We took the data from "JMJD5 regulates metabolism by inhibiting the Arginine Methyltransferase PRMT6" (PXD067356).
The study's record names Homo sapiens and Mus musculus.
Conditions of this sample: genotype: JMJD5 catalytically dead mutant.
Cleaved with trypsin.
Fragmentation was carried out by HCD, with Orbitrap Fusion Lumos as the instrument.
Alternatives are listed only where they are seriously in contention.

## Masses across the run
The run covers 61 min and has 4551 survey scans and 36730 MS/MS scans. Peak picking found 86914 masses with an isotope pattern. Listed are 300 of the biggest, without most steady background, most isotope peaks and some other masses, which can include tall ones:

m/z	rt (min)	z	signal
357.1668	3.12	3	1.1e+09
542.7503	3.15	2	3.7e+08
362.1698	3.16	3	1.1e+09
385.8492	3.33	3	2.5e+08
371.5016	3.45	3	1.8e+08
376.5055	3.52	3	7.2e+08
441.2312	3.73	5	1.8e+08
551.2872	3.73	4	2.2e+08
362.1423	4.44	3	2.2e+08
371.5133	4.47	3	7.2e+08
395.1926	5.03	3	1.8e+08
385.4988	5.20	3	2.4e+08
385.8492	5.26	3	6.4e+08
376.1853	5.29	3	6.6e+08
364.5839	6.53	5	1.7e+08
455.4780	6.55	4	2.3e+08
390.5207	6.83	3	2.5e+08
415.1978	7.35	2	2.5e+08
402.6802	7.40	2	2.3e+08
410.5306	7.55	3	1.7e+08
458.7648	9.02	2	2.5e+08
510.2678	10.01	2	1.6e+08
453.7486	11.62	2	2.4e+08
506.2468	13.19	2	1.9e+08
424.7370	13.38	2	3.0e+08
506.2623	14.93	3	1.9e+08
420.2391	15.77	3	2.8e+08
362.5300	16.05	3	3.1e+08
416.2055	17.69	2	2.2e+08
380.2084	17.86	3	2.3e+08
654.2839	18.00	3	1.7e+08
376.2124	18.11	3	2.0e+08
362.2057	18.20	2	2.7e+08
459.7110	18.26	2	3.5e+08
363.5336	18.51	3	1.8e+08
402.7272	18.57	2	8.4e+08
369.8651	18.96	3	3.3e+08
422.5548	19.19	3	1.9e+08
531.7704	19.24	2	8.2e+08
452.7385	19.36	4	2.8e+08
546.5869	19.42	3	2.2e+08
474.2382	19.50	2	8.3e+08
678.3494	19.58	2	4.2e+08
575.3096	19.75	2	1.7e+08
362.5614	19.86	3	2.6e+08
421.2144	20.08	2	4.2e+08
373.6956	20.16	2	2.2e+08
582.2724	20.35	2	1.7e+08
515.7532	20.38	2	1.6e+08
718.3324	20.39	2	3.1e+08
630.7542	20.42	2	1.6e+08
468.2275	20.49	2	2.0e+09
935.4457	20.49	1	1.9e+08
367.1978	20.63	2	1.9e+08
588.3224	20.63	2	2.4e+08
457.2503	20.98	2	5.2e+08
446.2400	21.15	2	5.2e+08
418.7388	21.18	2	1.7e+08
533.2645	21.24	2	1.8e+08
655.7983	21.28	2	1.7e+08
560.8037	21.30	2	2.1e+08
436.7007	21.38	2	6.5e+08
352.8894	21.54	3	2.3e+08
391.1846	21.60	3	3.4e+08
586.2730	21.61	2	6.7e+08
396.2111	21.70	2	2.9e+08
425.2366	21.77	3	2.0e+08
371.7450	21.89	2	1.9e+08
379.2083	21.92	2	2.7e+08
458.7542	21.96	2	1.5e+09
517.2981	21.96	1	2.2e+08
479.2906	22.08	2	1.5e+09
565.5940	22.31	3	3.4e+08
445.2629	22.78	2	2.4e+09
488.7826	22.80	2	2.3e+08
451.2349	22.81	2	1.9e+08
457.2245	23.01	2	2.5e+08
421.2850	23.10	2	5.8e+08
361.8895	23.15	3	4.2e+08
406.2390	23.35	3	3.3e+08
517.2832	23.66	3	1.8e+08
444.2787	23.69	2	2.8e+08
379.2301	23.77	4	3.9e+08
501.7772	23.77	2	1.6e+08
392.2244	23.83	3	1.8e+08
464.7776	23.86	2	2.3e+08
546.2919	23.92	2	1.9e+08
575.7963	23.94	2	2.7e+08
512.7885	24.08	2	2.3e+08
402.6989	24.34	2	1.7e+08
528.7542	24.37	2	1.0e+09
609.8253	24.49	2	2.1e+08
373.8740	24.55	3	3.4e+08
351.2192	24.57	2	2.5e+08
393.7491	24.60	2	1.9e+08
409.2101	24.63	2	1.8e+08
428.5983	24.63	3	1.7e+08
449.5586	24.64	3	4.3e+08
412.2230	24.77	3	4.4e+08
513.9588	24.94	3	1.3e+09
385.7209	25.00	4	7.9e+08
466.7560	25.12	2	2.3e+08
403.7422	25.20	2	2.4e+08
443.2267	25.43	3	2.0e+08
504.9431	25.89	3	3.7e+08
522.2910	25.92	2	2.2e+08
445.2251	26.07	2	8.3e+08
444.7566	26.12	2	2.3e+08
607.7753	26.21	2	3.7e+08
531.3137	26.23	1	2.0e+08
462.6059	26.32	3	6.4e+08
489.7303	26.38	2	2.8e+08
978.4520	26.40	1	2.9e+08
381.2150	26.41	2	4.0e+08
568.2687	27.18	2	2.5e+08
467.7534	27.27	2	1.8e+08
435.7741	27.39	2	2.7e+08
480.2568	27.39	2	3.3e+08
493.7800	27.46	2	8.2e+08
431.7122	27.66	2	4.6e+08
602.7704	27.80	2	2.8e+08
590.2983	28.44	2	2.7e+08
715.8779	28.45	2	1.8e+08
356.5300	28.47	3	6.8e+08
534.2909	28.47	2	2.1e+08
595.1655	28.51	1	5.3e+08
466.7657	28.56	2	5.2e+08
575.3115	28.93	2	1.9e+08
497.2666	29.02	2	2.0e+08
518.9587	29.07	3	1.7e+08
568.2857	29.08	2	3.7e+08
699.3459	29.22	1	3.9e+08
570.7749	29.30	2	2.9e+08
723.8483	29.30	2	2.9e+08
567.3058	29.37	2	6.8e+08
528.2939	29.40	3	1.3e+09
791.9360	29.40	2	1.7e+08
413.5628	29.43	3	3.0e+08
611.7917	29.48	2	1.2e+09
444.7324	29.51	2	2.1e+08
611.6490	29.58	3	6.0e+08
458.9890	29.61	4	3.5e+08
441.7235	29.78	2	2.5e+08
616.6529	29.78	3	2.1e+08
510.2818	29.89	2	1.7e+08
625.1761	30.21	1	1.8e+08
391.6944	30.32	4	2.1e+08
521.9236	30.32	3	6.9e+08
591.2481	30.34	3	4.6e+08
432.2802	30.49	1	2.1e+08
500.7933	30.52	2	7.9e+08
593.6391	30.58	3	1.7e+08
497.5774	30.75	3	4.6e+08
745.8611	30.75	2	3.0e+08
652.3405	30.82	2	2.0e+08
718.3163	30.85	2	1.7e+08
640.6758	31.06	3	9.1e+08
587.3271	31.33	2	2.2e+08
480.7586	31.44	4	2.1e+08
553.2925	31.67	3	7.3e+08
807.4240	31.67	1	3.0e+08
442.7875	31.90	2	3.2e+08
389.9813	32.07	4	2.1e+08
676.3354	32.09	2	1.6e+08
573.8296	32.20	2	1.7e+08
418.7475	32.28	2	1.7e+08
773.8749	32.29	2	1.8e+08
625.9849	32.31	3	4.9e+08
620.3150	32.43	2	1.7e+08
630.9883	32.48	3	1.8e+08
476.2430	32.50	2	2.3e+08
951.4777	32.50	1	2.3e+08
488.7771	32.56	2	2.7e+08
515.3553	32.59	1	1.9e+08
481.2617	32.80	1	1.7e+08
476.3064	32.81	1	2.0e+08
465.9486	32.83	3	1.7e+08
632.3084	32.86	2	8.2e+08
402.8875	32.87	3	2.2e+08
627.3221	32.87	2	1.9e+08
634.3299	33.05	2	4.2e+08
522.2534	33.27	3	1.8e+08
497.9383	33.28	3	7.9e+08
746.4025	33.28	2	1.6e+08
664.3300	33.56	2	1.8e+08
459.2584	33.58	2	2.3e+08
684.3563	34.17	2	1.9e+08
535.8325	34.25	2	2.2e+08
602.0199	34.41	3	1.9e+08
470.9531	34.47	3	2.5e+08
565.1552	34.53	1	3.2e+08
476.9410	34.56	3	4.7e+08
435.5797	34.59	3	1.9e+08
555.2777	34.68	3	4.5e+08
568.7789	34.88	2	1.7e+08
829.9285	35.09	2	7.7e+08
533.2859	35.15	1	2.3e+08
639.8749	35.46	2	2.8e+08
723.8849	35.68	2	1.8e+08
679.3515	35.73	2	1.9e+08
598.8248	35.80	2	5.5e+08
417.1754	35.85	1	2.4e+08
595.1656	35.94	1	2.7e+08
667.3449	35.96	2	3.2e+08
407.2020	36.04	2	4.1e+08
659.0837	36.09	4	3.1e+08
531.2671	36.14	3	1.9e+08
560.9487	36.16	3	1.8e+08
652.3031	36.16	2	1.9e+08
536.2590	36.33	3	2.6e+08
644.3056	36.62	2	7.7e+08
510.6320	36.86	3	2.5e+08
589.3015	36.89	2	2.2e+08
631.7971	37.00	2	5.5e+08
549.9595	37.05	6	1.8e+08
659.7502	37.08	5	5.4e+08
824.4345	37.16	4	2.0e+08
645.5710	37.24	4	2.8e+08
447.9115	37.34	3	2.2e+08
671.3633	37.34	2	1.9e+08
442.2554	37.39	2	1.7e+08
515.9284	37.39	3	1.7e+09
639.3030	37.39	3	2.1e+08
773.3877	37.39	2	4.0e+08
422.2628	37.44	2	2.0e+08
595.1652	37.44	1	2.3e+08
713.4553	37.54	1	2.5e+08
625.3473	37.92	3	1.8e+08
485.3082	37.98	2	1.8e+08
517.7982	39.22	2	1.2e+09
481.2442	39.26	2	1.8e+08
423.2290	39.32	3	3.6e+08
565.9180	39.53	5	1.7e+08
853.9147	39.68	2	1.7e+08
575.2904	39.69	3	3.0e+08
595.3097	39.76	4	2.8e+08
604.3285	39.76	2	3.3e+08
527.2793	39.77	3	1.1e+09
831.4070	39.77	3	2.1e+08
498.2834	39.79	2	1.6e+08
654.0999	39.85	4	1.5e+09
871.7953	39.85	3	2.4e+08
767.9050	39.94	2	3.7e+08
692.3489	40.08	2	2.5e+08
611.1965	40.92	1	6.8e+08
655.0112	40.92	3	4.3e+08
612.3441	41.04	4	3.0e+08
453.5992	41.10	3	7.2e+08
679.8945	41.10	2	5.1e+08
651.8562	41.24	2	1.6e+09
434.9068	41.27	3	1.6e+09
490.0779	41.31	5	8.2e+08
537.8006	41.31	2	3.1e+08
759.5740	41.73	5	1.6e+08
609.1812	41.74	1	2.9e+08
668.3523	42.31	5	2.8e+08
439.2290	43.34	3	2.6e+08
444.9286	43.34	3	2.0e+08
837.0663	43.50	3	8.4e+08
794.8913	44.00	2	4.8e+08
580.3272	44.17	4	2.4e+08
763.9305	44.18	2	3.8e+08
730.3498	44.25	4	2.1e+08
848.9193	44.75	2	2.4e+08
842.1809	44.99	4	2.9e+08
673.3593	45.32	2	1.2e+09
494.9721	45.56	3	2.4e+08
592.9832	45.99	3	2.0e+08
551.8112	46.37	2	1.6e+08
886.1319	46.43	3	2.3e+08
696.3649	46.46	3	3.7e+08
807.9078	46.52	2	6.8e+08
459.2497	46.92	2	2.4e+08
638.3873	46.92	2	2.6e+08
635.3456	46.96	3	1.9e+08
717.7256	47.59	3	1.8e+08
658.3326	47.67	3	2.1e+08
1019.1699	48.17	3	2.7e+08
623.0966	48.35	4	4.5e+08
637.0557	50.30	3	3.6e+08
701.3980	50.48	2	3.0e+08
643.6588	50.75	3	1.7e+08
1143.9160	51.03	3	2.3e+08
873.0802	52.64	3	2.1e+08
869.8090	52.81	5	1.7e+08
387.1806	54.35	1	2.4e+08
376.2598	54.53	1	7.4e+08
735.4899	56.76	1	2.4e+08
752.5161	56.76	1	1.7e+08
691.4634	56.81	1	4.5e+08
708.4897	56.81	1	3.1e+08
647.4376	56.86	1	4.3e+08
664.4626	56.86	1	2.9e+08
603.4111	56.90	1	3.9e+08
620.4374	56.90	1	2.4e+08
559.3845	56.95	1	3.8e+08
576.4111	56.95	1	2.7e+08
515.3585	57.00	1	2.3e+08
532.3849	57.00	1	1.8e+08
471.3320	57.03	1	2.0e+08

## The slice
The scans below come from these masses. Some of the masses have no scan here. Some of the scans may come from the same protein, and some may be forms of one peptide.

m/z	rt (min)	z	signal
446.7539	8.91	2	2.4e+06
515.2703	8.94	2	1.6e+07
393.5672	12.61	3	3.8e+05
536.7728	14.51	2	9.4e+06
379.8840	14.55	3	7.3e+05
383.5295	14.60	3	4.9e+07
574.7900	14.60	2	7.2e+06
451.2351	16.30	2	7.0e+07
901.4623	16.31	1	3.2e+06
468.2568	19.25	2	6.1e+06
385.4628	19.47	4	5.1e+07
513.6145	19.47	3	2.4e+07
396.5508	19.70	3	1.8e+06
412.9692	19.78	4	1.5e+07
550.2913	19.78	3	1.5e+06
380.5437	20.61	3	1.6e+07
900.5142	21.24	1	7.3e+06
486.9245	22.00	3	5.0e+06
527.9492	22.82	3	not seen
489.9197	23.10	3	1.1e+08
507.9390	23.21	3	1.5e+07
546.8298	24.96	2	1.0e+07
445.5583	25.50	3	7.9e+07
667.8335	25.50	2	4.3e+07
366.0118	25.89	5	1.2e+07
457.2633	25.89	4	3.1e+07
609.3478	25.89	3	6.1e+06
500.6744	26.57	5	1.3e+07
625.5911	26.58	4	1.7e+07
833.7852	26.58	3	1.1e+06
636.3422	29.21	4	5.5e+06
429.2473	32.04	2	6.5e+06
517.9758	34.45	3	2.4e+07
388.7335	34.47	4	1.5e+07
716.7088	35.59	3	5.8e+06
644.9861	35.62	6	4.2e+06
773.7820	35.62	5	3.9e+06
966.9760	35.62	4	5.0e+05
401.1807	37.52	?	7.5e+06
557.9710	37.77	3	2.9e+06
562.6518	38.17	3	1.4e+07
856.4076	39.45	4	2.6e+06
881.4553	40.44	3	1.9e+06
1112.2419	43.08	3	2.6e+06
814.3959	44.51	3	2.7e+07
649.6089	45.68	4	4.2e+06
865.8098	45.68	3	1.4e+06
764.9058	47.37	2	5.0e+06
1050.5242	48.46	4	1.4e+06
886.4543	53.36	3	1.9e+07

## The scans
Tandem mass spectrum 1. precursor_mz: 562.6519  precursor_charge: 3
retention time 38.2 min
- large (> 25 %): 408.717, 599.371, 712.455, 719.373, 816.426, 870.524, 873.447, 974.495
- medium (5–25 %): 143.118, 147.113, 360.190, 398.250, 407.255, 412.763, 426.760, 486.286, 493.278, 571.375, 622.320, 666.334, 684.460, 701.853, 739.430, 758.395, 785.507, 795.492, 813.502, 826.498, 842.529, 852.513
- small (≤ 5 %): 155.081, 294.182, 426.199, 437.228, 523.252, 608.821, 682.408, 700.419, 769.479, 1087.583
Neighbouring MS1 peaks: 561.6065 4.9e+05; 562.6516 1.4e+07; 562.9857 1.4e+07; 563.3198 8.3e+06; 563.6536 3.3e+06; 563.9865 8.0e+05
Identified fragments:
147.113,y1
294.182,y2
493.278,y4
622.320,y5
719.373,y6
360.190,y6^2
816.426,y7
408.717,y7^2
873.447,y8
437.228,y8^2
974.495,y9
1087.583,y10
486.286,b4
599.371,b5
712.455,b6
813.502,b7
407.255,b7^2
870.524,b8
795.492,b7-H2O
398.250,b7-H2O^2
852.513,b8-H2O
426.760,b8-H2O^2
571.375,a5
684.460,a6
785.507,a7
842.529,a8
155.081,int. GP
426.199,int. PEAQ
523.252,int. PPEAQ
Best hit: VRMVIITGPPEAQFK
Certainty: 99%
Source protein: Insulin-like growth factor 2 mRNA-binding protein 1 (IGF2BP1, Q9NZI8) (or a close relative)

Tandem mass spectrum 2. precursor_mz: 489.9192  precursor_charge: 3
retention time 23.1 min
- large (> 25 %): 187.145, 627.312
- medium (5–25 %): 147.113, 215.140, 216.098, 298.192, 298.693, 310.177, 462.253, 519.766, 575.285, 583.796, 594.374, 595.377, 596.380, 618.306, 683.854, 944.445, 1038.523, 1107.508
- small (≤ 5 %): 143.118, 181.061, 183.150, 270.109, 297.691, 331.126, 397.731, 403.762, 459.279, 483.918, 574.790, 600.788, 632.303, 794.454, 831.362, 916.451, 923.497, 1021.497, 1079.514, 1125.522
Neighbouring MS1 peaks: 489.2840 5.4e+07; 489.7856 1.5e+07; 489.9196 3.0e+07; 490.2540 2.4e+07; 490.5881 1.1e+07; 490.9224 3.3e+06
Identified fragments:
147.113,y1
310.177,y2
794.454,y7
397.731,y7^2
923.497,y8
462.253,y8^2
1038.523,y9
519.766,y9^2
583.796,y10^2
627.312,y11^2
683.854,y12^2
215.140,b2
944.445,b9
1021.497,y9-NH3
574.790,y10-H2O^2
575.285,y10-NH3^2
618.306,y11-H2O^2
187.145,a2
916.451,a9
483.918,p-H2O^3
216.098,int. SQ
331.126,int. SQD
Best hit: TLSQDEGRGTLYK
Certainty: 99%
Source protein: Pleckstrin homology domain-containing family A member 5 (PLEKHA5, Q9HAU0)

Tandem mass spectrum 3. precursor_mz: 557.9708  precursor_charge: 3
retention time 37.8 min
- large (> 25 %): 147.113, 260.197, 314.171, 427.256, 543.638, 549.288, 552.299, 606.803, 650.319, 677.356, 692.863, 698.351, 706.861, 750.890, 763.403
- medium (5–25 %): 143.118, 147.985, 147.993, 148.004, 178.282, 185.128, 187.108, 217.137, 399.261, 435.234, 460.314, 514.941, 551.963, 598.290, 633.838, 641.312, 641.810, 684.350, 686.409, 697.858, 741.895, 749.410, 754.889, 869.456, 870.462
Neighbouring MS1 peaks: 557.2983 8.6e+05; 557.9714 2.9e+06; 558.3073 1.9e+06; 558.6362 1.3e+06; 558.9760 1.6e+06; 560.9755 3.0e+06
Identified fragments: nothing assigned
Best hit: unidentified

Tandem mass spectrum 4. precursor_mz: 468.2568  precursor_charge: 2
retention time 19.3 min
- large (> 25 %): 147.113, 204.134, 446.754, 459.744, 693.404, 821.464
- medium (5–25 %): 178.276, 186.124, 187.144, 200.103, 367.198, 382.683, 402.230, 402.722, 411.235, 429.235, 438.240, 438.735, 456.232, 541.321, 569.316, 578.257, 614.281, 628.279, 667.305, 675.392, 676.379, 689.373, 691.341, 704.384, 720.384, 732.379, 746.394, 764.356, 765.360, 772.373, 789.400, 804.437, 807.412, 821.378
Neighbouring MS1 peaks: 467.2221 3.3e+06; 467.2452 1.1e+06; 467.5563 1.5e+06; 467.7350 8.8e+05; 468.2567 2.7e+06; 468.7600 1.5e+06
Identified fragments:
147.113,y1
204.134,y2
367.198,y3
693.404,y6
821.464,y7
411.235,y7^2
456.232,b4
569.316,b5
732.379,b6
789.400,b7
186.124,y2-H2O
676.379,y6-NH3
804.437,y7-NH3
402.722,y7-NH3^2
772.373,b7-NH3
541.321,a5
704.384,a6
459.744,p-NH3^2
Best hit: [Carbamyl]-AQGRIYGK
Certainty: 90%
Source protein: Insulin-like growth factor 2 mRNA-binding protein 1 (IGF2BP1, Q9NZI8) (or a close relative)

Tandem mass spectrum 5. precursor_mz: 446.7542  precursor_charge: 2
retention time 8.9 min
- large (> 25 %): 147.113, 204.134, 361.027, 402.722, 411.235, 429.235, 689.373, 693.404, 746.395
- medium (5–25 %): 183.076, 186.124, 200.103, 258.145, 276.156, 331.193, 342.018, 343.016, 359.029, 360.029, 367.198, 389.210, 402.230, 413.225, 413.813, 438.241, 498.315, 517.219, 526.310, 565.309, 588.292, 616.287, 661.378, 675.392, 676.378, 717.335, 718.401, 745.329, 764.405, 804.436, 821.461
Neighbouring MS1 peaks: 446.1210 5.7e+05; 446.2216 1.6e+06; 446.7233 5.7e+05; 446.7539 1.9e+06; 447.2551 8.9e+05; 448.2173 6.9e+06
Relative to scan 4, this peptide measures about 43.01 Da lighter. Shared peaks include that scan's y1, y2, y3, y6, y7 and y7^2. Moved by the same mass: scan 4's b4 to 413.225, b5 to 526.310, b6 to 689.373, b7 to 746.395.
Identified fragments:
147.113,y1
204.134,y2
367.198,y3
693.404,y6
821.461,y7
411.235,y7^2
200.103,b2
413.225,b4
526.310,b5
689.373,b6
746.395,b7
186.124,y2-H2O
676.378,y6-NH3
804.436,y7-NH3
402.722,y7-NH3^2
183.076,b2-NH3
498.315,a5
661.378,a6
718.401,a7
438.241,p-NH3^2
Best hit: AQGRIYGK
Certainty: 99%
Source protein: Insulin-like growth factor 2 mRNA-binding protein 1 (IGF2BP1, Q9NZI8) (or a close relative)

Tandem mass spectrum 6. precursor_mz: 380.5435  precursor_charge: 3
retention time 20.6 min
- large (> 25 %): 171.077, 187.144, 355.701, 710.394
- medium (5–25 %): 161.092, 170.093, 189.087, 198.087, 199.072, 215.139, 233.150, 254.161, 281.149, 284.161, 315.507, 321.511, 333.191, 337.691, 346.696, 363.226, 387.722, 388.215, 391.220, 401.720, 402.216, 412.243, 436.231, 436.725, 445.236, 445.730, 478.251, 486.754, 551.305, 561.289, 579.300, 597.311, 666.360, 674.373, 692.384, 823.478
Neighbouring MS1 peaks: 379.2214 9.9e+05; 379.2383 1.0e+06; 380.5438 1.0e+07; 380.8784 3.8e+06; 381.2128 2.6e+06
Identified fragments:
233.150,y2
710.394,y6
355.701,y6^2
823.478,y7
412.243,y7^2
215.139,y2-H2O
692.384,y6-H2O
346.696,y6-H2O^2
198.087,b2-H2O
199.072,b2-NH3
666.360,b6-NH3
333.191,b6-H2O^2
401.720,b7-H2O^2
402.216,b7-NH3^2
445.236,b8-H2O^2
445.730,b8-NH3^2
161.092,int. ST-CO
171.077,int. ST-H2O
189.087,int. ST
254.161,int. PR
391.220,int. PRH
478.251,int. PRHS
579.300,int. PRHST
Best hit: QSTLPRHSTL
Certainty: 75%
Source protein: Pleckstrin homology domain-containing family A member 5 (PLEKHA5, Q9HAU0), if the peptide is right

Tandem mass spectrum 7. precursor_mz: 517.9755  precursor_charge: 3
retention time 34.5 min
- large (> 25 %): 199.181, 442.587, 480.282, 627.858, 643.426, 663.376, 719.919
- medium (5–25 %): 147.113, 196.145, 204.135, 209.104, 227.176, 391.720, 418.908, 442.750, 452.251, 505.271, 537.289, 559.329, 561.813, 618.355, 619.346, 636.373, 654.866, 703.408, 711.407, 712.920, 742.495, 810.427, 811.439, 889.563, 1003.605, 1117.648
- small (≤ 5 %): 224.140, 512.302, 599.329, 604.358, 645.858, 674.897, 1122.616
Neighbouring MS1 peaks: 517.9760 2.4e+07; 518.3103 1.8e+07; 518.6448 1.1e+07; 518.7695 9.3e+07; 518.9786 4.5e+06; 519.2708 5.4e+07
Identified fragments:
147.113,y1
204.135,y2
643.426,y6
742.495,y7
889.563,y8
1003.605,y9
1117.648,y10
559.329,y10^2
627.858,y11^2
418.908,y11^3
663.376,y12^2
442.587,y12^3
719.919,y13^2
480.282,y13^3
227.176,b2
810.427,b7
1122.616,b10
561.813,b10^2
618.355,b11^2
674.897,b12^2
703.408,b13^2
619.346,y11-NH3^2
654.866,y12-NH3^2
711.407,y13-NH3^2
199.181,a2
512.302,p-NH3^3
209.104,int. AH
Best hit: ILAHNNFVGRLIGK
Certainty: 99%
Source protein: Insulin-like growth factor 2 mRNA-binding protein 1 (IGF2BP1, Q9NZI8) (or a close relative)

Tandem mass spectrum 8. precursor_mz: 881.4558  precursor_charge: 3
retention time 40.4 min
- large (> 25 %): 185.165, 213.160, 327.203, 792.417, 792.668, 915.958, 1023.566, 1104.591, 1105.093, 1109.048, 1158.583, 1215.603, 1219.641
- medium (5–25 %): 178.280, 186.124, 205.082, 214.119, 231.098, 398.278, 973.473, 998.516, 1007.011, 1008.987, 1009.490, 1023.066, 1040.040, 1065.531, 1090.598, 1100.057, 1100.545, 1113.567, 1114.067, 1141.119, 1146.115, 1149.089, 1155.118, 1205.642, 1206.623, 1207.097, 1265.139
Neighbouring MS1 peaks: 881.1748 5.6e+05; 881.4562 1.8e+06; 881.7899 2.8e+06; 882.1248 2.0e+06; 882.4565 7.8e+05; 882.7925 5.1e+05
Identified fragments:
205.082,y2
915.958,y17^2
973.473,y18^2
1008.987,y19^2
1065.531,y20^2
1109.048,y21^2
1158.583,y22^2
1215.603,y23^2
1265.139,y24^2
213.160,b2
327.203,b3
1023.066,b20^2
1104.591,b21^2
1155.118,b22^2
1219.641,b23^2
1207.097,y23-NH3^2
1146.115,b22-H2O^2
185.165,a2
186.124,int. VN-CO
214.119,int. VN
231.098,int. TE
1009.490,y19^2 iso1
1023.566,b20^2 iso1
1105.093,b21^2 iso1
Best hit: IVNVSLADLRGGNRPNTGPLYTEAD
Certainty: 99%
Source protein: Pleckstrin homology domain-containing family A member 5 (PLEKHA5, Q9HAU0)

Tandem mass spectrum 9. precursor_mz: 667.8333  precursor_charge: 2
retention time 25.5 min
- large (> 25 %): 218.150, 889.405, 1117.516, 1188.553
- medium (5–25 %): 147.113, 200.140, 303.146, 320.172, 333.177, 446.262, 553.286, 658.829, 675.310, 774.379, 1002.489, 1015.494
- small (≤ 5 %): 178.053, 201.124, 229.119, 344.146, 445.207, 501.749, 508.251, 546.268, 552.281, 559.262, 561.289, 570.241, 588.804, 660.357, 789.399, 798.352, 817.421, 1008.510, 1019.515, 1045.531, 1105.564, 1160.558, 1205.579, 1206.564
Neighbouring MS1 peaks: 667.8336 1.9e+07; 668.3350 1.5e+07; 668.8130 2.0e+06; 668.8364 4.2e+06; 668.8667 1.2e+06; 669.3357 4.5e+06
Identified fragments:
147.113,y1
218.150,y2
333.177,y3
446.262,y4
561.289,y5
660.357,y6
789.399,y7
1015.494,y9
508.251,y9^2
320.172,b2
546.268,b4
675.310,b5
774.379,b6
889.405,b7
445.207,b7^2
1002.489,b8
501.749,b8^2
1117.516,b9
559.262,b9^2
1188.553,b10
200.140,y2-H2O
201.124,y2-NH3
303.146,b2-NH3
1160.558,a10
658.829,p-H2O^2
229.119,int. EV
344.146,int. EVD
570.241,int. PEEVD
Best hit: YRPEEVDIDAK
Certainty: 99%
Source protein: Pleckstrin homology domain-containing family A member 5 (PLEKHA5, Q9HAU0)

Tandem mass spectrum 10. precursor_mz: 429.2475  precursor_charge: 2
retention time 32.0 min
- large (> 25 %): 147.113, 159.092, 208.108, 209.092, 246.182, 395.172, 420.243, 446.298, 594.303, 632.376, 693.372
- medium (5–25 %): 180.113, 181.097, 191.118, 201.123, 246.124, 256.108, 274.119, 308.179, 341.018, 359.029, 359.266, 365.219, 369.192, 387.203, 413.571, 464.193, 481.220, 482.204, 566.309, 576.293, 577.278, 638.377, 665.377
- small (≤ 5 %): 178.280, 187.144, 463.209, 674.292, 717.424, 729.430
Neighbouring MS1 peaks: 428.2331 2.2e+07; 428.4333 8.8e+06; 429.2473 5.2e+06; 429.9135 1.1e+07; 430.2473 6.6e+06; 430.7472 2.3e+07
Identified fragments:
147.113,y1
246.182,y2
359.266,y3
446.298,y4
632.376,y5
729.430,y6
365.219,y6^2
308.179,y5-NH3^2
208.108,b2-H2O
209.092,b2-NH3
395.172,b3-NH3
481.220,b4-H2O
482.204,b4-NH3
594.303,b5-H2O
693.372,b6-H2O
420.243,p-H2O^2
201.123,int. SL
246.124,int. WS-CO
256.108,int. WS-H2O
274.119,int. WS
369.192,int. WSL-H2O
387.203,int. WSL
159.092,Imm-W
Best hit: QPWSLVK
Certainty: 99%
Source protein: Protein Aster-A (GRAMD1A, Q96CP6)

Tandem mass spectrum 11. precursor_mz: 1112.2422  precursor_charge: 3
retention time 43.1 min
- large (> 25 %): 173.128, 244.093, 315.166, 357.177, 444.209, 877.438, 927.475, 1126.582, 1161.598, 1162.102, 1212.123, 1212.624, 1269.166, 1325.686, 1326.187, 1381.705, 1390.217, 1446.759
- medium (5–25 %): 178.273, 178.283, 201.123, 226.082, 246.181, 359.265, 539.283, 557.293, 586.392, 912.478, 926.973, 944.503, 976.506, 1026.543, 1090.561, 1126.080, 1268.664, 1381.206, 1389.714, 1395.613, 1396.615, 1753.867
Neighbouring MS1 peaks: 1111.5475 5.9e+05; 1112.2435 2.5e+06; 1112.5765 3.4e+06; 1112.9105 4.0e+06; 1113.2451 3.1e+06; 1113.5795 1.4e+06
Identified fragments:
246.181,y2
359.265,y3
586.392,y5
944.503,y8
1753.867,y15
877.438,y15^2
926.973,y16^2
976.506,y17^2
1090.561,y19^2
1126.080,y20^2
1161.598,y21^2
1212.123,y22^2
1268.664,y23^2
1325.686,y24^2
1389.714,y25^2
201.123,b2
315.166,b3
444.209,b4
557.293,b5
912.478,b8
927.475,y8-NH3
1381.206,y25-NH3^2
539.283,b5-H2O
173.128,a2
226.082,int. NE-H2O
244.093,int. NE
357.177,int. NEL
1162.102,y21^2 iso1
1212.624,y22^2 iso1
1269.166,y23^2 iso1
1326.187,y24^2 iso1
1381.705,y25-NH3^2 iso1
Best hit: TVNELQNLTAAEVVVPRDQTPDENDQVIVK
Certainty: 99%
Source protein: Insulin-like growth factor 2 mRNA-binding protein 1 (IGF2BP1, Q9NZI8)

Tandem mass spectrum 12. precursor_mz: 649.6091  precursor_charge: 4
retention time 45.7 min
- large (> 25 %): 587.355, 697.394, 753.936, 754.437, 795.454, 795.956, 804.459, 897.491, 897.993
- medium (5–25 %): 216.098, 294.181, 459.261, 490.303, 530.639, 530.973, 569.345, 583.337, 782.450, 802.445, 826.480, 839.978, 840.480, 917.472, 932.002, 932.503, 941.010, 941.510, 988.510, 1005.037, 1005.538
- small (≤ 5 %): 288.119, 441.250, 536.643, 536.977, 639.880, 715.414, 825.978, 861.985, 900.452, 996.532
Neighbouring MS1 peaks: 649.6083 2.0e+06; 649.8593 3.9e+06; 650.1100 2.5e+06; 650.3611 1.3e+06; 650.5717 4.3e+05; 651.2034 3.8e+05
Identified fragments:
294.181,y2
490.303,y4
587.355,y5
715.414,y6
802.445,y7
917.472,y8
988.510,y9
583.337,b10^2
639.880,b11^2
697.394,b12^2
753.936,b13^2
804.459,b14^2
536.643,b14^3
839.978,b15^2
897.491,b16^2
941.010,b17^2
1005.037,b18^2
900.452,y8-NH3
795.454,b14-H2O^2
932.002,b17-H2O^2
932.503,b17-NH3^2
996.532,b18-NH3^2
216.098,int. SQ
288.119,int. TAD
441.250,int. PPVF
536.977,b14^3 iso1
754.437,b13^2 iso1
795.956,b14-H2O^2 iso1
840.480,b15^2 iso1
897.993,b16^2 iso1
941.510,b17^2 iso1
1005.538,b18^2 iso1
Best hit: VPRVSLERLDLDLTADSQPPVFK
Certainty: 99%
Source protein: Transcription intermediary factor 1-beta (TRIM28, Q13263)

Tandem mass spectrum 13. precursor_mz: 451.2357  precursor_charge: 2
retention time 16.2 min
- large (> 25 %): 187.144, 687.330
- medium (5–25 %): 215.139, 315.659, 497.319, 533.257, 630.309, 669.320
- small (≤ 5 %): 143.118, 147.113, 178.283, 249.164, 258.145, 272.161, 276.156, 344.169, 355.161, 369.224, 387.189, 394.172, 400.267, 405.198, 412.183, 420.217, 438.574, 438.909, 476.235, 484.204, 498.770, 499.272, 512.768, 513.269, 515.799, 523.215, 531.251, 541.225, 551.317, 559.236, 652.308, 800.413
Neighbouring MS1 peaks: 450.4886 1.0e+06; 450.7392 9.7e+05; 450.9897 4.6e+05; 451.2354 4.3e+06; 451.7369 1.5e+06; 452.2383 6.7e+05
Identified fragments:
147.113,y1
276.156,y2
405.198,y3
476.235,y4
533.257,y5
630.309,y6
315.659,y6^2
687.330,y7
344.169,y7^2
800.413,y8
215.139,b2
272.161,b3
258.145,y2-H2O
387.189,y3-H2O
669.320,y7-H2O
187.144,a2
355.161,int. PGAE
484.204,int. PGAEE
Best hit: TLGPGAEEK
Certainty: 99%
Source protein: Pleckstrin homology domain-containing family A member 5 (PLEKHA5, Q9HAU0)

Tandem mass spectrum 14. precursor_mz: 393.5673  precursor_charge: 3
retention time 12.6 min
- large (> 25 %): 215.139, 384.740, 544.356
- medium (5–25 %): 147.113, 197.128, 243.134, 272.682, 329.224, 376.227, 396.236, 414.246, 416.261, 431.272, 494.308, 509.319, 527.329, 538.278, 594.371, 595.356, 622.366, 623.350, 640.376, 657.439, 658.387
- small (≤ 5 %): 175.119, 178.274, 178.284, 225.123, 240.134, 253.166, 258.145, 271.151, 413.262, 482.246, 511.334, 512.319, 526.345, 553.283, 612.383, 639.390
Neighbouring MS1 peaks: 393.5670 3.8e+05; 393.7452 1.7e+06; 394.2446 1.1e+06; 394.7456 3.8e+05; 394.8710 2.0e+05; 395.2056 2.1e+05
Identified fragments:
175.119,y1
271.151,b2
482.246,b4
553.283,b5
413.262,y3-NH3
Best hit: RNPNAPVVRR
Certainty: 90%
Source protein: Pleckstrin homology domain-containing family A member 5 (PLEKHA5, Q9HAU0)

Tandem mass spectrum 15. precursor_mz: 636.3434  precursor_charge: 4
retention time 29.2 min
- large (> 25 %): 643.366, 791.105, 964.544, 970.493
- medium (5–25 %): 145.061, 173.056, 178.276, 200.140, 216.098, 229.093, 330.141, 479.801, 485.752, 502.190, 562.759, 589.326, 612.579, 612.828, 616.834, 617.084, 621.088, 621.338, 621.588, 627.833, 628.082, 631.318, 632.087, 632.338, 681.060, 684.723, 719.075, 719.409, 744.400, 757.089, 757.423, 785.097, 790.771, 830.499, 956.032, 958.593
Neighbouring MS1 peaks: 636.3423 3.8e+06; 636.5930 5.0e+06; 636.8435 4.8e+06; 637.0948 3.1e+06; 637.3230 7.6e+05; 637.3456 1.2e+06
Identified fragments:
631.318,y5
744.400,y6
970.493,y8
485.752,y8^2
964.544,y16^2
643.366,y16^3
681.060,y17^3
719.075,y18^3
757.089,y19^3
790.771,y20^3
173.056,b1
502.190,b4
956.032,y16-NH3^2
145.061,a1
632.087,p-NH3^4
216.098,int. TN
229.093,int. NN
330.141,int. TNN
632.338,p-NH3^4 iso1
719.409,y18^3 iso1
757.423,y19^3 iso1
791.105,y20^3 iso1
Best hit: [Carbamyl]-ETNNIPNHRVLIKPEIQNNQK
Certainty: 40%
Source protein: Pleckstrin homology domain-containing family A member 5 (PLEKHA5, Q9HAU0), if the peptide is right

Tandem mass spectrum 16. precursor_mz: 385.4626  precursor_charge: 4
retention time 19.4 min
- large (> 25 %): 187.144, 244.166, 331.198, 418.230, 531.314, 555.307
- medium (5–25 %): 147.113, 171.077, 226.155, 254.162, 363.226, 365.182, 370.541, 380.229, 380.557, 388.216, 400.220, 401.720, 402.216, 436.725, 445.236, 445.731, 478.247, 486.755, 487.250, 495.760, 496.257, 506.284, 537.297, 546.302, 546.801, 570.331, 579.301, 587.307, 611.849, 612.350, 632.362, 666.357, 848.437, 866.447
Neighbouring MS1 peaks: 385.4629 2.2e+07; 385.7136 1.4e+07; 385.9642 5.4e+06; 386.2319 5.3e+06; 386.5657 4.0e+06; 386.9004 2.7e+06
Identified fragments:
147.113,y1
244.166,y2
331.198,y3
418.230,y4
531.314,y5
632.362,y6
555.307,y10^2
370.541,y10^3
611.849,y11^2
226.155,y2-H2O
400.220,y4-H2O
546.302,y10-H2O^2
666.357,b6-NH3
401.720,b7-H2O^2
402.216,b7-NH3^2
445.236,b8-H2O^2
445.731,b8-NH3^2
495.760,b9-H2O^2
496.257,b9-NH3^2
254.162,int. PR
579.301,int. PRHST
546.801,y10-H2O^2 iso1
612.350,y11^2 iso1
Best hit: QSTLPRHSTLSSPK
Certainty: 99%
Source protein: Pleckstrin homology domain-containing family A member 5 (PLEKHA5, Q9HAU0)

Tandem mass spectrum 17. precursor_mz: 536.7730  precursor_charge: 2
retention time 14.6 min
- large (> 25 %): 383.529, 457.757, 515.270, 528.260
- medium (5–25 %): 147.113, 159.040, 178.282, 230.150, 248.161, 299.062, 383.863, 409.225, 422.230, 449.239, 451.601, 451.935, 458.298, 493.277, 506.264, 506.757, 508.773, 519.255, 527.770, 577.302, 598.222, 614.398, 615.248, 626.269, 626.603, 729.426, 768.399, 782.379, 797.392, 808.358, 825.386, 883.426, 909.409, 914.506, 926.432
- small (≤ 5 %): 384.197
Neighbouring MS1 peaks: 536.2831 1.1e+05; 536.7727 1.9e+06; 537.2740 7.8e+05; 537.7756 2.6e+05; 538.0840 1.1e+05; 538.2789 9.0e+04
Identified fragments:
147.113,y1
248.161,y2
458.298,y4
614.398,y5
729.426,y6
914.506,y8
457.757,y8^2
159.040,b1
615.248,b5
825.386,b7
926.432,b8
230.150,y2-H2O
449.239,y8-NH3^2
598.222,b5-NH3
808.358,b7-NH3
909.409,b8-NH3
797.392,a7
527.770,p-H2O^2
528.260,p-NH3^2
Best hit: [Carbamyl]-DGQDRPLTK
Certainty: 90%
Source protein: Pleckstrin homology domain-containing family A member 5 (PLEKHA5, Q9HAU0)

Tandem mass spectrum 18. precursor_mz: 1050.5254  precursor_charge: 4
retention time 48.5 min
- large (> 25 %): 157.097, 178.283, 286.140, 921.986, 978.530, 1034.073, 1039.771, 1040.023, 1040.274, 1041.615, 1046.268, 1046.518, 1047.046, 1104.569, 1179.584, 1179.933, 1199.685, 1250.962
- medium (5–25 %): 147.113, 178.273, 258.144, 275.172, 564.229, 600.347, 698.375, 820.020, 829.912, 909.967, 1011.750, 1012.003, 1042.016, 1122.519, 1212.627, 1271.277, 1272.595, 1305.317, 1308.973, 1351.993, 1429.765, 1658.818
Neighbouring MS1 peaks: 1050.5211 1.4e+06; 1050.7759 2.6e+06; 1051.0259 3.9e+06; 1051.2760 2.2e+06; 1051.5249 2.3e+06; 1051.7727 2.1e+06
Identified fragments:
147.113,y1
275.172,y2
1041.615,y9
1199.685,y11
600.347,y11^2
1429.765,y13
921.986,y17^2
978.530,y18^2
1047.046,y19^2
698.375,y19^3
1104.569,y20^2
1212.627,y32^3
1250.962,y33^3
1305.317,y34^3
157.097,b1
286.140,b2
564.229,b4
1122.519,b18^2
1271.277,b33^3
1308.973,b34^3
258.144,a2
1046.268,p-NH3^4
1046.518,p-NH3^4 iso1
Best hit: [Carbamyl]-LEYDVTVTRNQMQEQLDHLGEVQTESAGIQRAQIQK
Certainty: 40%
Source protein: Pleckstrin homology domain-containing family A member 5 (PLEKHA5, Q9HAU0), if the peptide is right

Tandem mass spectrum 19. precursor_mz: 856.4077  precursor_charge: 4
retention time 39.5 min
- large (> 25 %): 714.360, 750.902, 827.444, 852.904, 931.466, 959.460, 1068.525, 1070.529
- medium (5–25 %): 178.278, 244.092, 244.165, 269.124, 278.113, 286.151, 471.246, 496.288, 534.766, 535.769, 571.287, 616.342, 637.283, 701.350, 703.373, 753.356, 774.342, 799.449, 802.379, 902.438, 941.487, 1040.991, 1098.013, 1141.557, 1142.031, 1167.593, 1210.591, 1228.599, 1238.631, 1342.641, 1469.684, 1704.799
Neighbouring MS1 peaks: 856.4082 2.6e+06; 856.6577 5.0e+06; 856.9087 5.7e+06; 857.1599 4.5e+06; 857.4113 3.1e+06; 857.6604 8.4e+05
Identified fragments:
616.342,y6
703.373,y7
931.466,y9
1068.525,y10
534.766,y10^2
1167.593,y11
1238.631,y12
701.350,y13^2
802.379,y15^2
1704.799,y16
852.904,y16^2
902.438,y17^2
959.460,y18^2
1040.991,y19^2
1098.013,y20^2
286.151,b2
496.288,b4
714.360,b6
827.444,b7
941.487,b8
471.246,b8^2
1070.529,b9
535.769,b9^2
1141.557,b10
571.287,b10^2
1228.599,b11
1342.641,b12
753.356,b13^2
269.124,b2-NH3
1210.591,b11-H2O
799.449,a7
244.092,int. NE
278.113,int. NY
Best hit: ERPISMINEASNYNVTSDYAVHPMSPVGRTS
Certainty: 98%
Source protein: Pleckstrin homology domain-containing family A member 5 (PLEKHA5, Q9HAU0)

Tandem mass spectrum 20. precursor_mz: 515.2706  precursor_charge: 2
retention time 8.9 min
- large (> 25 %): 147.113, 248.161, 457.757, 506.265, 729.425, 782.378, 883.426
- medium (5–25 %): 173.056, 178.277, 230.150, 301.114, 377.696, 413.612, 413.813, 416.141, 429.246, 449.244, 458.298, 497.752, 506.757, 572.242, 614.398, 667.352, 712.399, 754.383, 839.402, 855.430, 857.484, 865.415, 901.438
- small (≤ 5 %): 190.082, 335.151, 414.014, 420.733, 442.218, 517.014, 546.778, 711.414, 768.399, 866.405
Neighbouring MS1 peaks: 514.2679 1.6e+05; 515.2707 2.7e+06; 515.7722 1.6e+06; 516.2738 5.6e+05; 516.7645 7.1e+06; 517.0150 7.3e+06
Compared with scan 17, this peptide measures about 43.00 Da lighter. Recurring here: that scan's y1, y2, y4, y5, y6 and y8^2. Moved by the same mass: scan 17's b5 to 572.242, b7 to 782.378, b8 to 883.426.
Identified fragments:
147.113,y1
248.161,y2
458.298,y4
614.398,y5
729.425,y6
857.484,y7
429.246,y7^2
457.757,y8^2
173.056,b2
301.114,b3
416.141,b4
572.242,b5
335.151,b6^2
782.378,b7
883.426,b8
442.218,b8^2
230.150,y2-H2O
711.414,y6-H2O
712.399,y6-NH3
420.733,y7-NH3^2
449.244,y8-NH3^2
865.415,b8-H2O
866.405,b8-NH3
754.383,a7
855.430,a8
506.265,p-H2O^2
506.757,p-NH3^2
Best hit: DGQDRPLTK
Certainty: 99%
Source protein: Pleckstrin homology domain-containing family A member 5 (PLEKHA5, Q9HAU0)

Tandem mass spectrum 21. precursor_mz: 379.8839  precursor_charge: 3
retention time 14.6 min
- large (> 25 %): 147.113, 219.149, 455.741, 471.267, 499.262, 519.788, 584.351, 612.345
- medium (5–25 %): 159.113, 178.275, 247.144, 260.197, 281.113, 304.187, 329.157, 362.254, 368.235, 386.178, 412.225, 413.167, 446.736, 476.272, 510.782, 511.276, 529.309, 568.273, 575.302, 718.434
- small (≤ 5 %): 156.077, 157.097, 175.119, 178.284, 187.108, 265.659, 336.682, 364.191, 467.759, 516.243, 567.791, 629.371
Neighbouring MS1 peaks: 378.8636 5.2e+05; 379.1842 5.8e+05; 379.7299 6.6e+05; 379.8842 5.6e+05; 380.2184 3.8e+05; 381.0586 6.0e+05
Identified fragments:
147.113,y1
368.235,y5^2
476.272,y7^2
519.788,y8^2
187.108,b2
718.434,y5-NH3
467.759,y7-NH3^2
510.782,y8-H2O^2
511.276,y8-NH3^2
159.113,a2
Best hit: VSSEIRYRK
Certainty: 85%
Source protein: Protein Aster-A (GRAMD1A, Q96CP6)

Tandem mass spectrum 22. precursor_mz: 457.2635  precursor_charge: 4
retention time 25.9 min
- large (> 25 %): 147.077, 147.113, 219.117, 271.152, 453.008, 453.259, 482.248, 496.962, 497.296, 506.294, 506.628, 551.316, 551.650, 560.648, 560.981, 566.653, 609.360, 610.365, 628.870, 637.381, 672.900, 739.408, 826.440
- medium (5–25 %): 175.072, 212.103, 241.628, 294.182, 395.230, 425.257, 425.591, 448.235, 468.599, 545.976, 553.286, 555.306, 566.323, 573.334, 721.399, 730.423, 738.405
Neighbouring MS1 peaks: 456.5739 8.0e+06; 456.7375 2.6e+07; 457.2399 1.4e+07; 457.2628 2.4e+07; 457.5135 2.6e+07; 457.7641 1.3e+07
Compared with scan 14, this peptide measures about 647.34 Da heavier. Shared peaks include that scan's b2, b4 and b5.
Identified fragments:
147.113,y1
637.381,y10^2
425.257,y10^3
672.900,y11^2
271.152,b2
482.248,b4
241.628,b4^2
553.286,b5
609.360,b11^2
468.599,b12^3
506.294,b13^3
560.648,b14^3
147.077,y2-NH3^2
628.870,y10-NH3^2
453.008,p-NH3^4
425.591,y10^3 iso1
453.259,p-NH3^4 iso1
506.628,b13^3 iso1
560.981,b14^3 iso1
Best hit: RNPNAPVVRRGWLYK
Certainty: 99%
Source protein: Pleckstrin homology domain-containing family A member 5 (PLEKHA5, Q9HAU0)

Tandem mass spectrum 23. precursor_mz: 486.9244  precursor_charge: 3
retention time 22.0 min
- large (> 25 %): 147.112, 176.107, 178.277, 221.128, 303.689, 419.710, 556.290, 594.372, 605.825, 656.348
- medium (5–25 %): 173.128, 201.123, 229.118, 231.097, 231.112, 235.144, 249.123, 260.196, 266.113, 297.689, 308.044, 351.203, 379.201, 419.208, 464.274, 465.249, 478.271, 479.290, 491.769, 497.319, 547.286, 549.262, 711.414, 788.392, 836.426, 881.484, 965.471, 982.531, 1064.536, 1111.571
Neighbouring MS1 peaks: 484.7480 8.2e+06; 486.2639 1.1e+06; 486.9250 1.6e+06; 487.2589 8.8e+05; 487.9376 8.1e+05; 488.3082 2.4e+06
Identified fragments:
147.112,y1
881.484,y7
982.531,y8
491.769,y8^2
1111.571,y9
556.290,y9^2
605.825,y10^2
656.348,y11^2
249.123,b2
547.286,y9-H2O^2
231.112,b2-H2O
221.128,a2
173.128,int. TV-CO
201.123,int. TV
229.118,int. VE
231.097,int. ET
Best hit: FTVETASREYKK
Certainty: 99%
Source protein: DNA topoisomerase 2-alpha (TOP2A, P11388)

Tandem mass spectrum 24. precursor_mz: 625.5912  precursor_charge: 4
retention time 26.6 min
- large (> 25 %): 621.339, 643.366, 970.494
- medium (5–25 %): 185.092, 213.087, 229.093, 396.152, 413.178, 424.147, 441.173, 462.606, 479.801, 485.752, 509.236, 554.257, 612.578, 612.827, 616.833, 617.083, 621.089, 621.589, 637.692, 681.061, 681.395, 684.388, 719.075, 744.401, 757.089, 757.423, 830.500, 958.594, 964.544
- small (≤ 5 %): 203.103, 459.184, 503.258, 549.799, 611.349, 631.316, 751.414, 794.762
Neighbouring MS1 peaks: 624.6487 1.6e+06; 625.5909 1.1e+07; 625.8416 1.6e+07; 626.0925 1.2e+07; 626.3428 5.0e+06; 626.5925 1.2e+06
Identified fragments:
503.258,y4
631.316,y5
744.401,y6
970.494,y8
485.752,y8^2
549.799,y9^2
964.544,y16^2
643.366,y16^3
681.061,y17^3
719.075,y18^3
757.089,y19^3
459.184,b4
213.087,b2-H2O
441.173,b4-H2O
554.257,b5-H2O
203.103,a2
621.089,p-H2O^4
621.339,p-NH3^4
229.093,int. NN
621.589,p-NH3^4 iso1
681.395,y17^3 iso1
757.423,y19^3 iso1
Best hit: ETNNIPNHRVLIKPEIQNNQK
Certainty: 90%
Source protein: Pleckstrin homology domain-containing family A member 5 (PLEKHA5, Q9HAU0)

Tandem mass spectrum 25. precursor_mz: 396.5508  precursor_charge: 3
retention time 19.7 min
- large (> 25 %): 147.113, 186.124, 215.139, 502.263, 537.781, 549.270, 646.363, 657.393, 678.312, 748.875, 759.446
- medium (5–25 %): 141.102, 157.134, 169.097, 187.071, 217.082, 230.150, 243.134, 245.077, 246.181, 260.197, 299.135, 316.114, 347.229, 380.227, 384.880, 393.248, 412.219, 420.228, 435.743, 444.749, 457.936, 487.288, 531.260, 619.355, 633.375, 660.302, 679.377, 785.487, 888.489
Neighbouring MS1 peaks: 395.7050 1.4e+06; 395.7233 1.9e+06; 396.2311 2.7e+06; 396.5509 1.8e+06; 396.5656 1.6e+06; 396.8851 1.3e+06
Identified fragments:
147.113,y1
646.363,y6
759.446,y7
380.227,y7^2
888.489,y8
444.749,y8^2
502.263,y9^2
537.781,y10^2
435.743,y8-H2O^2
157.134,a2
316.114,int. ADE
Best hit: IADELGNRTAK
Certainty: 99%
Source protein: ZZ-type zinc finger-containing protein 3 (ZZZ3, Q8IYH5)

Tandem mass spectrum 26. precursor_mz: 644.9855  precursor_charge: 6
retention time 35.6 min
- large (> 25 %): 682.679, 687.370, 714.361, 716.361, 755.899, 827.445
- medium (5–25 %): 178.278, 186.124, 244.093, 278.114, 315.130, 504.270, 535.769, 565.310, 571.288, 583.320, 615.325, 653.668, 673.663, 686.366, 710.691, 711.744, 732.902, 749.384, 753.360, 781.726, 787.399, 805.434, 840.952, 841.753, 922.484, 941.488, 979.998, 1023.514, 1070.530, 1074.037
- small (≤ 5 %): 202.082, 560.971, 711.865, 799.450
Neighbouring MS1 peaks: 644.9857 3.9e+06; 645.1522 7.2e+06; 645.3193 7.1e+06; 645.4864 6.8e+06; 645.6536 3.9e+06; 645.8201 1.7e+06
Compared with scan 19, the neutral mass is about 442.27 Da heavier. Shared peaks include that scan's b6, b7, b8, b9, b9^2, b10^2 and b13^2. Shifted by that mass, divided by the ion's charge: scan 19's y10^2 to 755.899 (y14^2 here), y13^2 to 922.484 (y17^2 here), y15^2 to 1023.514 (y19^2 here), y16^2 to 1074.037 (y20^2 here).
Identified fragments:
687.370,y13^2
755.899,y14^2
504.270,y14^3
805.434,y15^2
840.952,y16^2
560.971,y16^3
922.484,y17^2
615.325,y17^3
979.998,y18^2
653.668,y18^3
1023.514,y19^2
682.679,y19^3
1074.037,y20^2
716.361,y20^3
749.384,y21^3
787.399,y22^3
841.753,y23^3
583.320,b5
714.361,b6
827.445,b7
941.488,b8
1070.530,b9
535.769,b9^2
571.288,b10^2
753.360,b13^2
565.310,b5-H2O
686.366,a6
799.450,a7
202.082,int. SN
244.093,int. NE
278.114,int. NY
315.130,int. NEA
Best hit: ERPISMINEASNYNVTSDYAVHPMSPVGRTSRASK
Certainty: 99%
Source protein: Pleckstrin homology domain-containing family A member 5 (PLEKHA5, Q9HAU0)

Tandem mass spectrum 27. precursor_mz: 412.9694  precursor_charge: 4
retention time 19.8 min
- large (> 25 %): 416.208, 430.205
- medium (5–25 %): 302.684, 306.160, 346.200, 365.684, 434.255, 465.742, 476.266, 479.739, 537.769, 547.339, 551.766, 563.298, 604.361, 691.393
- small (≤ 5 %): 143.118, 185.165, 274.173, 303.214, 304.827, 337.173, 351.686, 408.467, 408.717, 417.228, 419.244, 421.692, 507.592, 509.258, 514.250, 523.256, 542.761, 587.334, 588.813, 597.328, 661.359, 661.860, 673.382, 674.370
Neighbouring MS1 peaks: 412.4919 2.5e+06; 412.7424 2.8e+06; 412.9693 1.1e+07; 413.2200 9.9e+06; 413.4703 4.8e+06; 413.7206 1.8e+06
Identified fragments:
303.214,y2
434.255,y3
547.339,y4
274.173,y4^2
604.361,y5
302.684,y5^2
691.393,y6
346.200,y6^2
337.173,b6^2
365.684,b7^2
430.205,b8^2
479.739,b9^2
523.256,b10^2
551.766,b11^2
417.228,y3-NH3
587.334,y5-NH3
673.382,y6-H2O
674.370,y6-NH3
421.692,b8-NH3^2
514.250,b10-H2O^2
542.761,b11-H2O^2
408.467,p-H2O^4
408.717,p-NH3^4
Best hit: RSRSGEGEVSGLMRK
Certainty: 99%
Source protein: Transcription intermediary factor 1-beta (TRIM28, Q13263)

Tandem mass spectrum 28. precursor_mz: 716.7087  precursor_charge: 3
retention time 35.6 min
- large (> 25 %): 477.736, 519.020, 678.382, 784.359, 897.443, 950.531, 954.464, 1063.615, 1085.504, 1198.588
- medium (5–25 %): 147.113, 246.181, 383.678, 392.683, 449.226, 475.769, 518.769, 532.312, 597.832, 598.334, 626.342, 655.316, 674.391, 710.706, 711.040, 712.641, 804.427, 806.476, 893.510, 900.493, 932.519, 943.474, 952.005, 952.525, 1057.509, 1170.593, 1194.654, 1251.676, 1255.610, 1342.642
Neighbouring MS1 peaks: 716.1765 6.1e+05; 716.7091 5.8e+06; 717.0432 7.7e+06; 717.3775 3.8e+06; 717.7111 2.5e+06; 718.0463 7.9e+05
Identified fragments:
147.113,y1
246.181,y2
678.382,y6
806.476,y7
893.510,y8
950.531,y9
475.769,y9^2
1063.615,y10
532.312,y10^2
1194.654,y11
597.832,y11^2
1251.676,y12
626.342,y12^2
655.316,b6
784.359,b7
392.683,b7^2
897.443,b8
449.226,b8^2
954.464,b9
477.736,b9^2
1085.504,b10
1198.588,b11
1255.610,b12
1342.642,b13
932.519,y9-H2O
383.678,b7-H2O^2
1057.509,a10
1170.593,a11
710.706,p-H2O^3
711.040,p-NH3^3
598.334,y11^2 iso1
Best hit: [Gln->pyro-Glu]-QQRGTTEIGMIGSKPFSTVK
Certainty: 99%
Source protein: Pleckstrin homology domain-containing family A member 5 (PLEKHA5, Q9HAU0)

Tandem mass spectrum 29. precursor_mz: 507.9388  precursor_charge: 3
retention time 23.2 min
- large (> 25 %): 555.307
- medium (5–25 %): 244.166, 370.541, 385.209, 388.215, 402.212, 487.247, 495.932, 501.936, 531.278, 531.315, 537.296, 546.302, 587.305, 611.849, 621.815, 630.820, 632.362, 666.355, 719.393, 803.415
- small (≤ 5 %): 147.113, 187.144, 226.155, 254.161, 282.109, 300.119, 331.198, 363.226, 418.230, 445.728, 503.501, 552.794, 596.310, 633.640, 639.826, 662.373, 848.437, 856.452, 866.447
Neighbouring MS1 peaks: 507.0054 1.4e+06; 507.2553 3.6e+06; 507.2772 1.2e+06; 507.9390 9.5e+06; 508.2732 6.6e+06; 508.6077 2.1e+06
Compared with scan 16, the neutral mass is about 17.03 Da lighter. Shared peaks include scan 16's y1, y2, y3, y4, y5, y6, y10^2 and y11^2.
Identified fragments:
147.113,y1
244.166,y2
331.198,y3
418.230,y4
531.315,y5
632.362,y6
719.393,y7
856.452,y8
555.307,y10^2
611.849,y11^2
662.373,y12^2
300.119,b3
666.355,b6
803.415,b7
402.212,b7^2
445.728,b8^2
552.794,b10^2
596.310,b11^2
639.826,b12^2
226.155,y2-H2O
546.302,y10-H2O^2
282.109,b3-H2O
487.247,b9-H2O^2
587.305,b11-H2O^2
630.820,b12-H2O^2
501.936,p-H2O^3
254.161,int. PR
385.209,int. LSSP
Best hit: [Gln->pyro-Glu]-QSTLPRHSTLSSPK
Certainty: 99%
Source protein: Pleckstrin homology domain-containing family A member 5 (PLEKHA5, Q9HAU0)

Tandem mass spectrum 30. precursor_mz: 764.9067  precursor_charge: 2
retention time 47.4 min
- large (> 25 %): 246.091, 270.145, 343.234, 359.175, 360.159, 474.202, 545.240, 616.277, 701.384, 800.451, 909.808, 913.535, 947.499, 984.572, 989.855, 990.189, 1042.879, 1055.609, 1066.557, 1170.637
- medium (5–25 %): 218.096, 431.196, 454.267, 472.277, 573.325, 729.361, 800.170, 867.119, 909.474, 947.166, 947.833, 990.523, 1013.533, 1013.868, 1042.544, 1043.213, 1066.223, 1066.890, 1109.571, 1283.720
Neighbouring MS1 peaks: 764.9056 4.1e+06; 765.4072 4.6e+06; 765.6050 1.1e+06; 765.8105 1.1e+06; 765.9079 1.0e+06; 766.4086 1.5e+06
Identified fragments:
343.234,y3
472.277,y4
573.325,y5
701.384,y6
800.451,y7
913.535,y8
984.572,y9
1055.609,y10
1170.637,y11
1283.720,y12
246.091,b2
359.175,b3
474.202,b4
545.240,b5
616.277,b6
729.361,b7
454.267,y4-H2O
218.096,a2
360.159,int. MLD
431.196,int. MLDA
Best hit: [Carbamyl]-AMLDAALVQTEPVK
Certainty: 90%
Source protein: Pleckstrin homology domain-containing family A member 5 (PLEKHA5, Q9HAU0)

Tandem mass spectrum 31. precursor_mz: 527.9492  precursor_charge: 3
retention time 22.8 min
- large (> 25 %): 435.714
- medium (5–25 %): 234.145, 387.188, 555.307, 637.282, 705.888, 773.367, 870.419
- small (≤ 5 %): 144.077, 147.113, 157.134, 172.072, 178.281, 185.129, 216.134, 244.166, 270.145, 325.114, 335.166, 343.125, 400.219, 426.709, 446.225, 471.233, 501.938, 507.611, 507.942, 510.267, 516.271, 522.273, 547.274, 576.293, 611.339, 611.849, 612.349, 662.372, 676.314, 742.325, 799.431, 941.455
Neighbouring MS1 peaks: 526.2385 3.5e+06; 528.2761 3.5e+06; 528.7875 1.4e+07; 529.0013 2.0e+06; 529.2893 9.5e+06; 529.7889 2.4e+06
Identified fragments:
147.113,y1
244.166,y2
555.307,y10^2
611.849,y11^2
662.372,y12^2
705.888,y13^2
172.072,b1
400.219,y4-H2O
343.125,b3-NH3
144.077,a1
522.273,p-NH3^3
612.349,y11^2 iso1
Best hit: [Carbamyl]-QSTLPRHSTLSSPK
Certainty: 35%
Source protein: Pleckstrin homology domain-containing family A member 5 (PLEKHA5, Q9HAU0), if the peptide is right

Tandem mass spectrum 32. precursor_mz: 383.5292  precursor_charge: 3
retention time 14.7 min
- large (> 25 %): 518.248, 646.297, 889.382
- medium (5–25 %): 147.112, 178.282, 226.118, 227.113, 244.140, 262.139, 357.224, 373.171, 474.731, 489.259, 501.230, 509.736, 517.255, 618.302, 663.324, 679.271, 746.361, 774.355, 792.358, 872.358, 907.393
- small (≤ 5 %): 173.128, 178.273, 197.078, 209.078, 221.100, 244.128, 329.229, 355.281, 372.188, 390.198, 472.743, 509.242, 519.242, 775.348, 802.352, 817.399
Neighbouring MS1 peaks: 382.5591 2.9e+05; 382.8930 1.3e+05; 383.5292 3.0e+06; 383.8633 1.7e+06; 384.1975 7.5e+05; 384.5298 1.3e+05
Identified fragments:
147.112,y1
262.139,y2
390.198,y3
519.242,y4
679.271,y5
792.358,y6
474.731,y7^2
518.248,y8^2
357.224,b3
244.128,y2-H2O
372.188,y3-H2O
373.171,y3-NH3
501.230,y4-H2O
509.242,y8-H2O^2
509.736,y8-NH3^2
173.128,a2
329.229,a3
244.140,int. SR
517.255,int. SRLC[Carbamidomethyl]
Best hit: LSRLC[Carbamidomethyl]EQDK
Certainty: 99%
Source protein: Pleckstrin homology domain-containing family A member 5 (PLEKHA5, Q9HAU0)

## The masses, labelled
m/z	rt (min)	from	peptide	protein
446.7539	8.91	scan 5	AQGRIYGK	IGF2BP1 (or a close relative)
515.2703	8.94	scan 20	DGQDRPLTK	PLEKHA5
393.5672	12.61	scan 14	RNPNAPVVRR	PLEKHA5
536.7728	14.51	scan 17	[Carbamyl]-DGQDRPLTK	PLEKHA5
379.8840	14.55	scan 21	VSSEIRYRK	GRAMD1A
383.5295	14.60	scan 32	LSRLC[Carbamidomethyl]EQDK	PLEKHA5
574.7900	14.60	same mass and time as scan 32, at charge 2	LSRLC[Carbamidomethyl]EQDK	PLEKHA5
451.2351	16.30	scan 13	TLGPGAEEK	PLEKHA5
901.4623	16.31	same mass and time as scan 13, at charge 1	TLGPGAEEK	PLEKHA5
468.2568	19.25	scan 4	[Carbamyl]-AQGRIYGK	IGF2BP1 (or a close relative)
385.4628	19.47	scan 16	QSTLPRHSTLSSPK	PLEKHA5
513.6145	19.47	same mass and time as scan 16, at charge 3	QSTLPRHSTLSSPK	PLEKHA5
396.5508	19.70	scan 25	IADELGNRTAK	ZZZ3
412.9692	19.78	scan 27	RSRSGEGEVSGLMRK	TRIM28
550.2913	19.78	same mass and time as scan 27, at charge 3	RSRSGEGEVSGLMRK	TRIM28
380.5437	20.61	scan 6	QSTLPRHSTL (uncertain)	PLEKHA5, if the peptide is right
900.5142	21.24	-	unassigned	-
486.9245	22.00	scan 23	FTVETASREYKK	TOP2A
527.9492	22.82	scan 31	[Carbamyl]-QSTLPRHSTLSSPK (only a guess)	PLEKHA5, if the peptide is right
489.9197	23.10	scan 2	TLSQDEGRGTLYK	PLEKHA5
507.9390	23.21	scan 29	[Gln->pyro-Glu]-QSTLPRHSTLSSPK	PLEKHA5
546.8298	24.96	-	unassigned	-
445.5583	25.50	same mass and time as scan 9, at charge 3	YRPEEVDIDAK	PLEKHA5
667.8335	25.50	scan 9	YRPEEVDIDAK	PLEKHA5
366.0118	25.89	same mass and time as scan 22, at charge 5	RNPNAPVVRRGWLYK	PLEKHA5
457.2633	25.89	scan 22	RNPNAPVVRRGWLYK	PLEKHA5
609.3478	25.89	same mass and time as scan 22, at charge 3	RNPNAPVVRRGWLYK	PLEKHA5
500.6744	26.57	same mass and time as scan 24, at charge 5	ETNNIPNHRVLIKPEIQNNQK	PLEKHA5
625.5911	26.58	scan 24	ETNNIPNHRVLIKPEIQNNQK	PLEKHA5
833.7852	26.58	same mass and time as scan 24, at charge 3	ETNNIPNHRVLIKPEIQNNQK	PLEKHA5
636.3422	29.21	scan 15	[Carbamyl]-ETNNIPNHRVLIKPEIQNNQK (only a guess)	PLEKHA5, if the peptide is right
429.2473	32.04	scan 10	QPWSLVK	GRAMD1A
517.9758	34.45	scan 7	ILAHNNFVGRLIGK	IGF2BP1 (or a close relative)
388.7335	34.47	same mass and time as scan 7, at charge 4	ILAHNNFVGRLIGK	IGF2BP1 (or a close relative)
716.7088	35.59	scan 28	[Gln->pyro-Glu]-QQRGTTEIGMIGSKPFSTVK	PLEKHA5
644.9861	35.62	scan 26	ERPISMINEASNYNVTSDYAVHPMSPVGRTSRASK	PLEKHA5
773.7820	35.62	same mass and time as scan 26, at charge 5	ERPISMINEASNYNVTSDYAVHPMSPVGRTSRASK	PLEKHA5
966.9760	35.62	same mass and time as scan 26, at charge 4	ERPISMINEASNYNVTSDYAVHPMSPVGRTSRASK	PLEKHA5
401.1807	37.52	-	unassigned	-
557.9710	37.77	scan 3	unassigned	-
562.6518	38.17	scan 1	VRMVIITGPPEAQFK	IGF2BP1 (or a close relative)
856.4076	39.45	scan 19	ERPISMINEASNYNVTSDYAVHPMSPVGRTS	PLEKHA5
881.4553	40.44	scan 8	IVNVSLADLRGGNRPNTGPLYTEAD	PLEKHA5
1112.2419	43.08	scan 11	TVNELQNLTAAEVVVPRDQTPDENDQVIVK	IGF2BP1
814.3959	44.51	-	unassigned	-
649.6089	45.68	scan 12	VPRVSLERLDLDLTADSQPPVFK	TRIM28
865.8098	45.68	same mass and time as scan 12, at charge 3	VPRVSLERLDLDLTADSQPPVFK	TRIM28
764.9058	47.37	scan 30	[Carbamyl]-AMLDAALVQTEPVK	PLEKHA5
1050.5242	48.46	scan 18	[Carbamyl]-LEYDVTVTRNQMQEQLDHLGEVQTESAGIQRAQIQK (only a guess)	PLEKHA5, if the peptide is right
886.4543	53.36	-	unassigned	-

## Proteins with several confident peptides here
- Scans 1, 4, 5, 7 and 11: 4 peptides of Insulin-like growth factor 2 mRNA-binding protein 1 (IGF2BP1, Q9NZI8). These scans cover residues 281-294, 451-473 and 509-538 of its 577 residues. 3 of the peptides could also come from a close relative.
- Scans 2, 8, 9, 13, 14, 16, 17, 19, 20, 22, 24, 26, 28, 29, 30 and 32: 14 peptides of Pleckstrin homology domain-containing family A member 5 (PLEKHA5, Q9HAU0). These scans cover residues 116-150, 164-178, 262-275, 289-309, 332-340, 378-402, 483-491, 515-528, 615-647 and 777-796 of its 1116 residues. Scans 6, 15, 18 and 31 may belong here too.
- Scans 10 and 21: 2 peptides of Protein Aster-A (GRAMD1A, Q96CP6). These scans cover residues 493-508 of its 724 residues.
- Scans 12 and 27: 2 peptides of Transcription intermediary factor 1-beta (TRIM28, Q13263). These scans cover residues 470-507 of its 835 residues.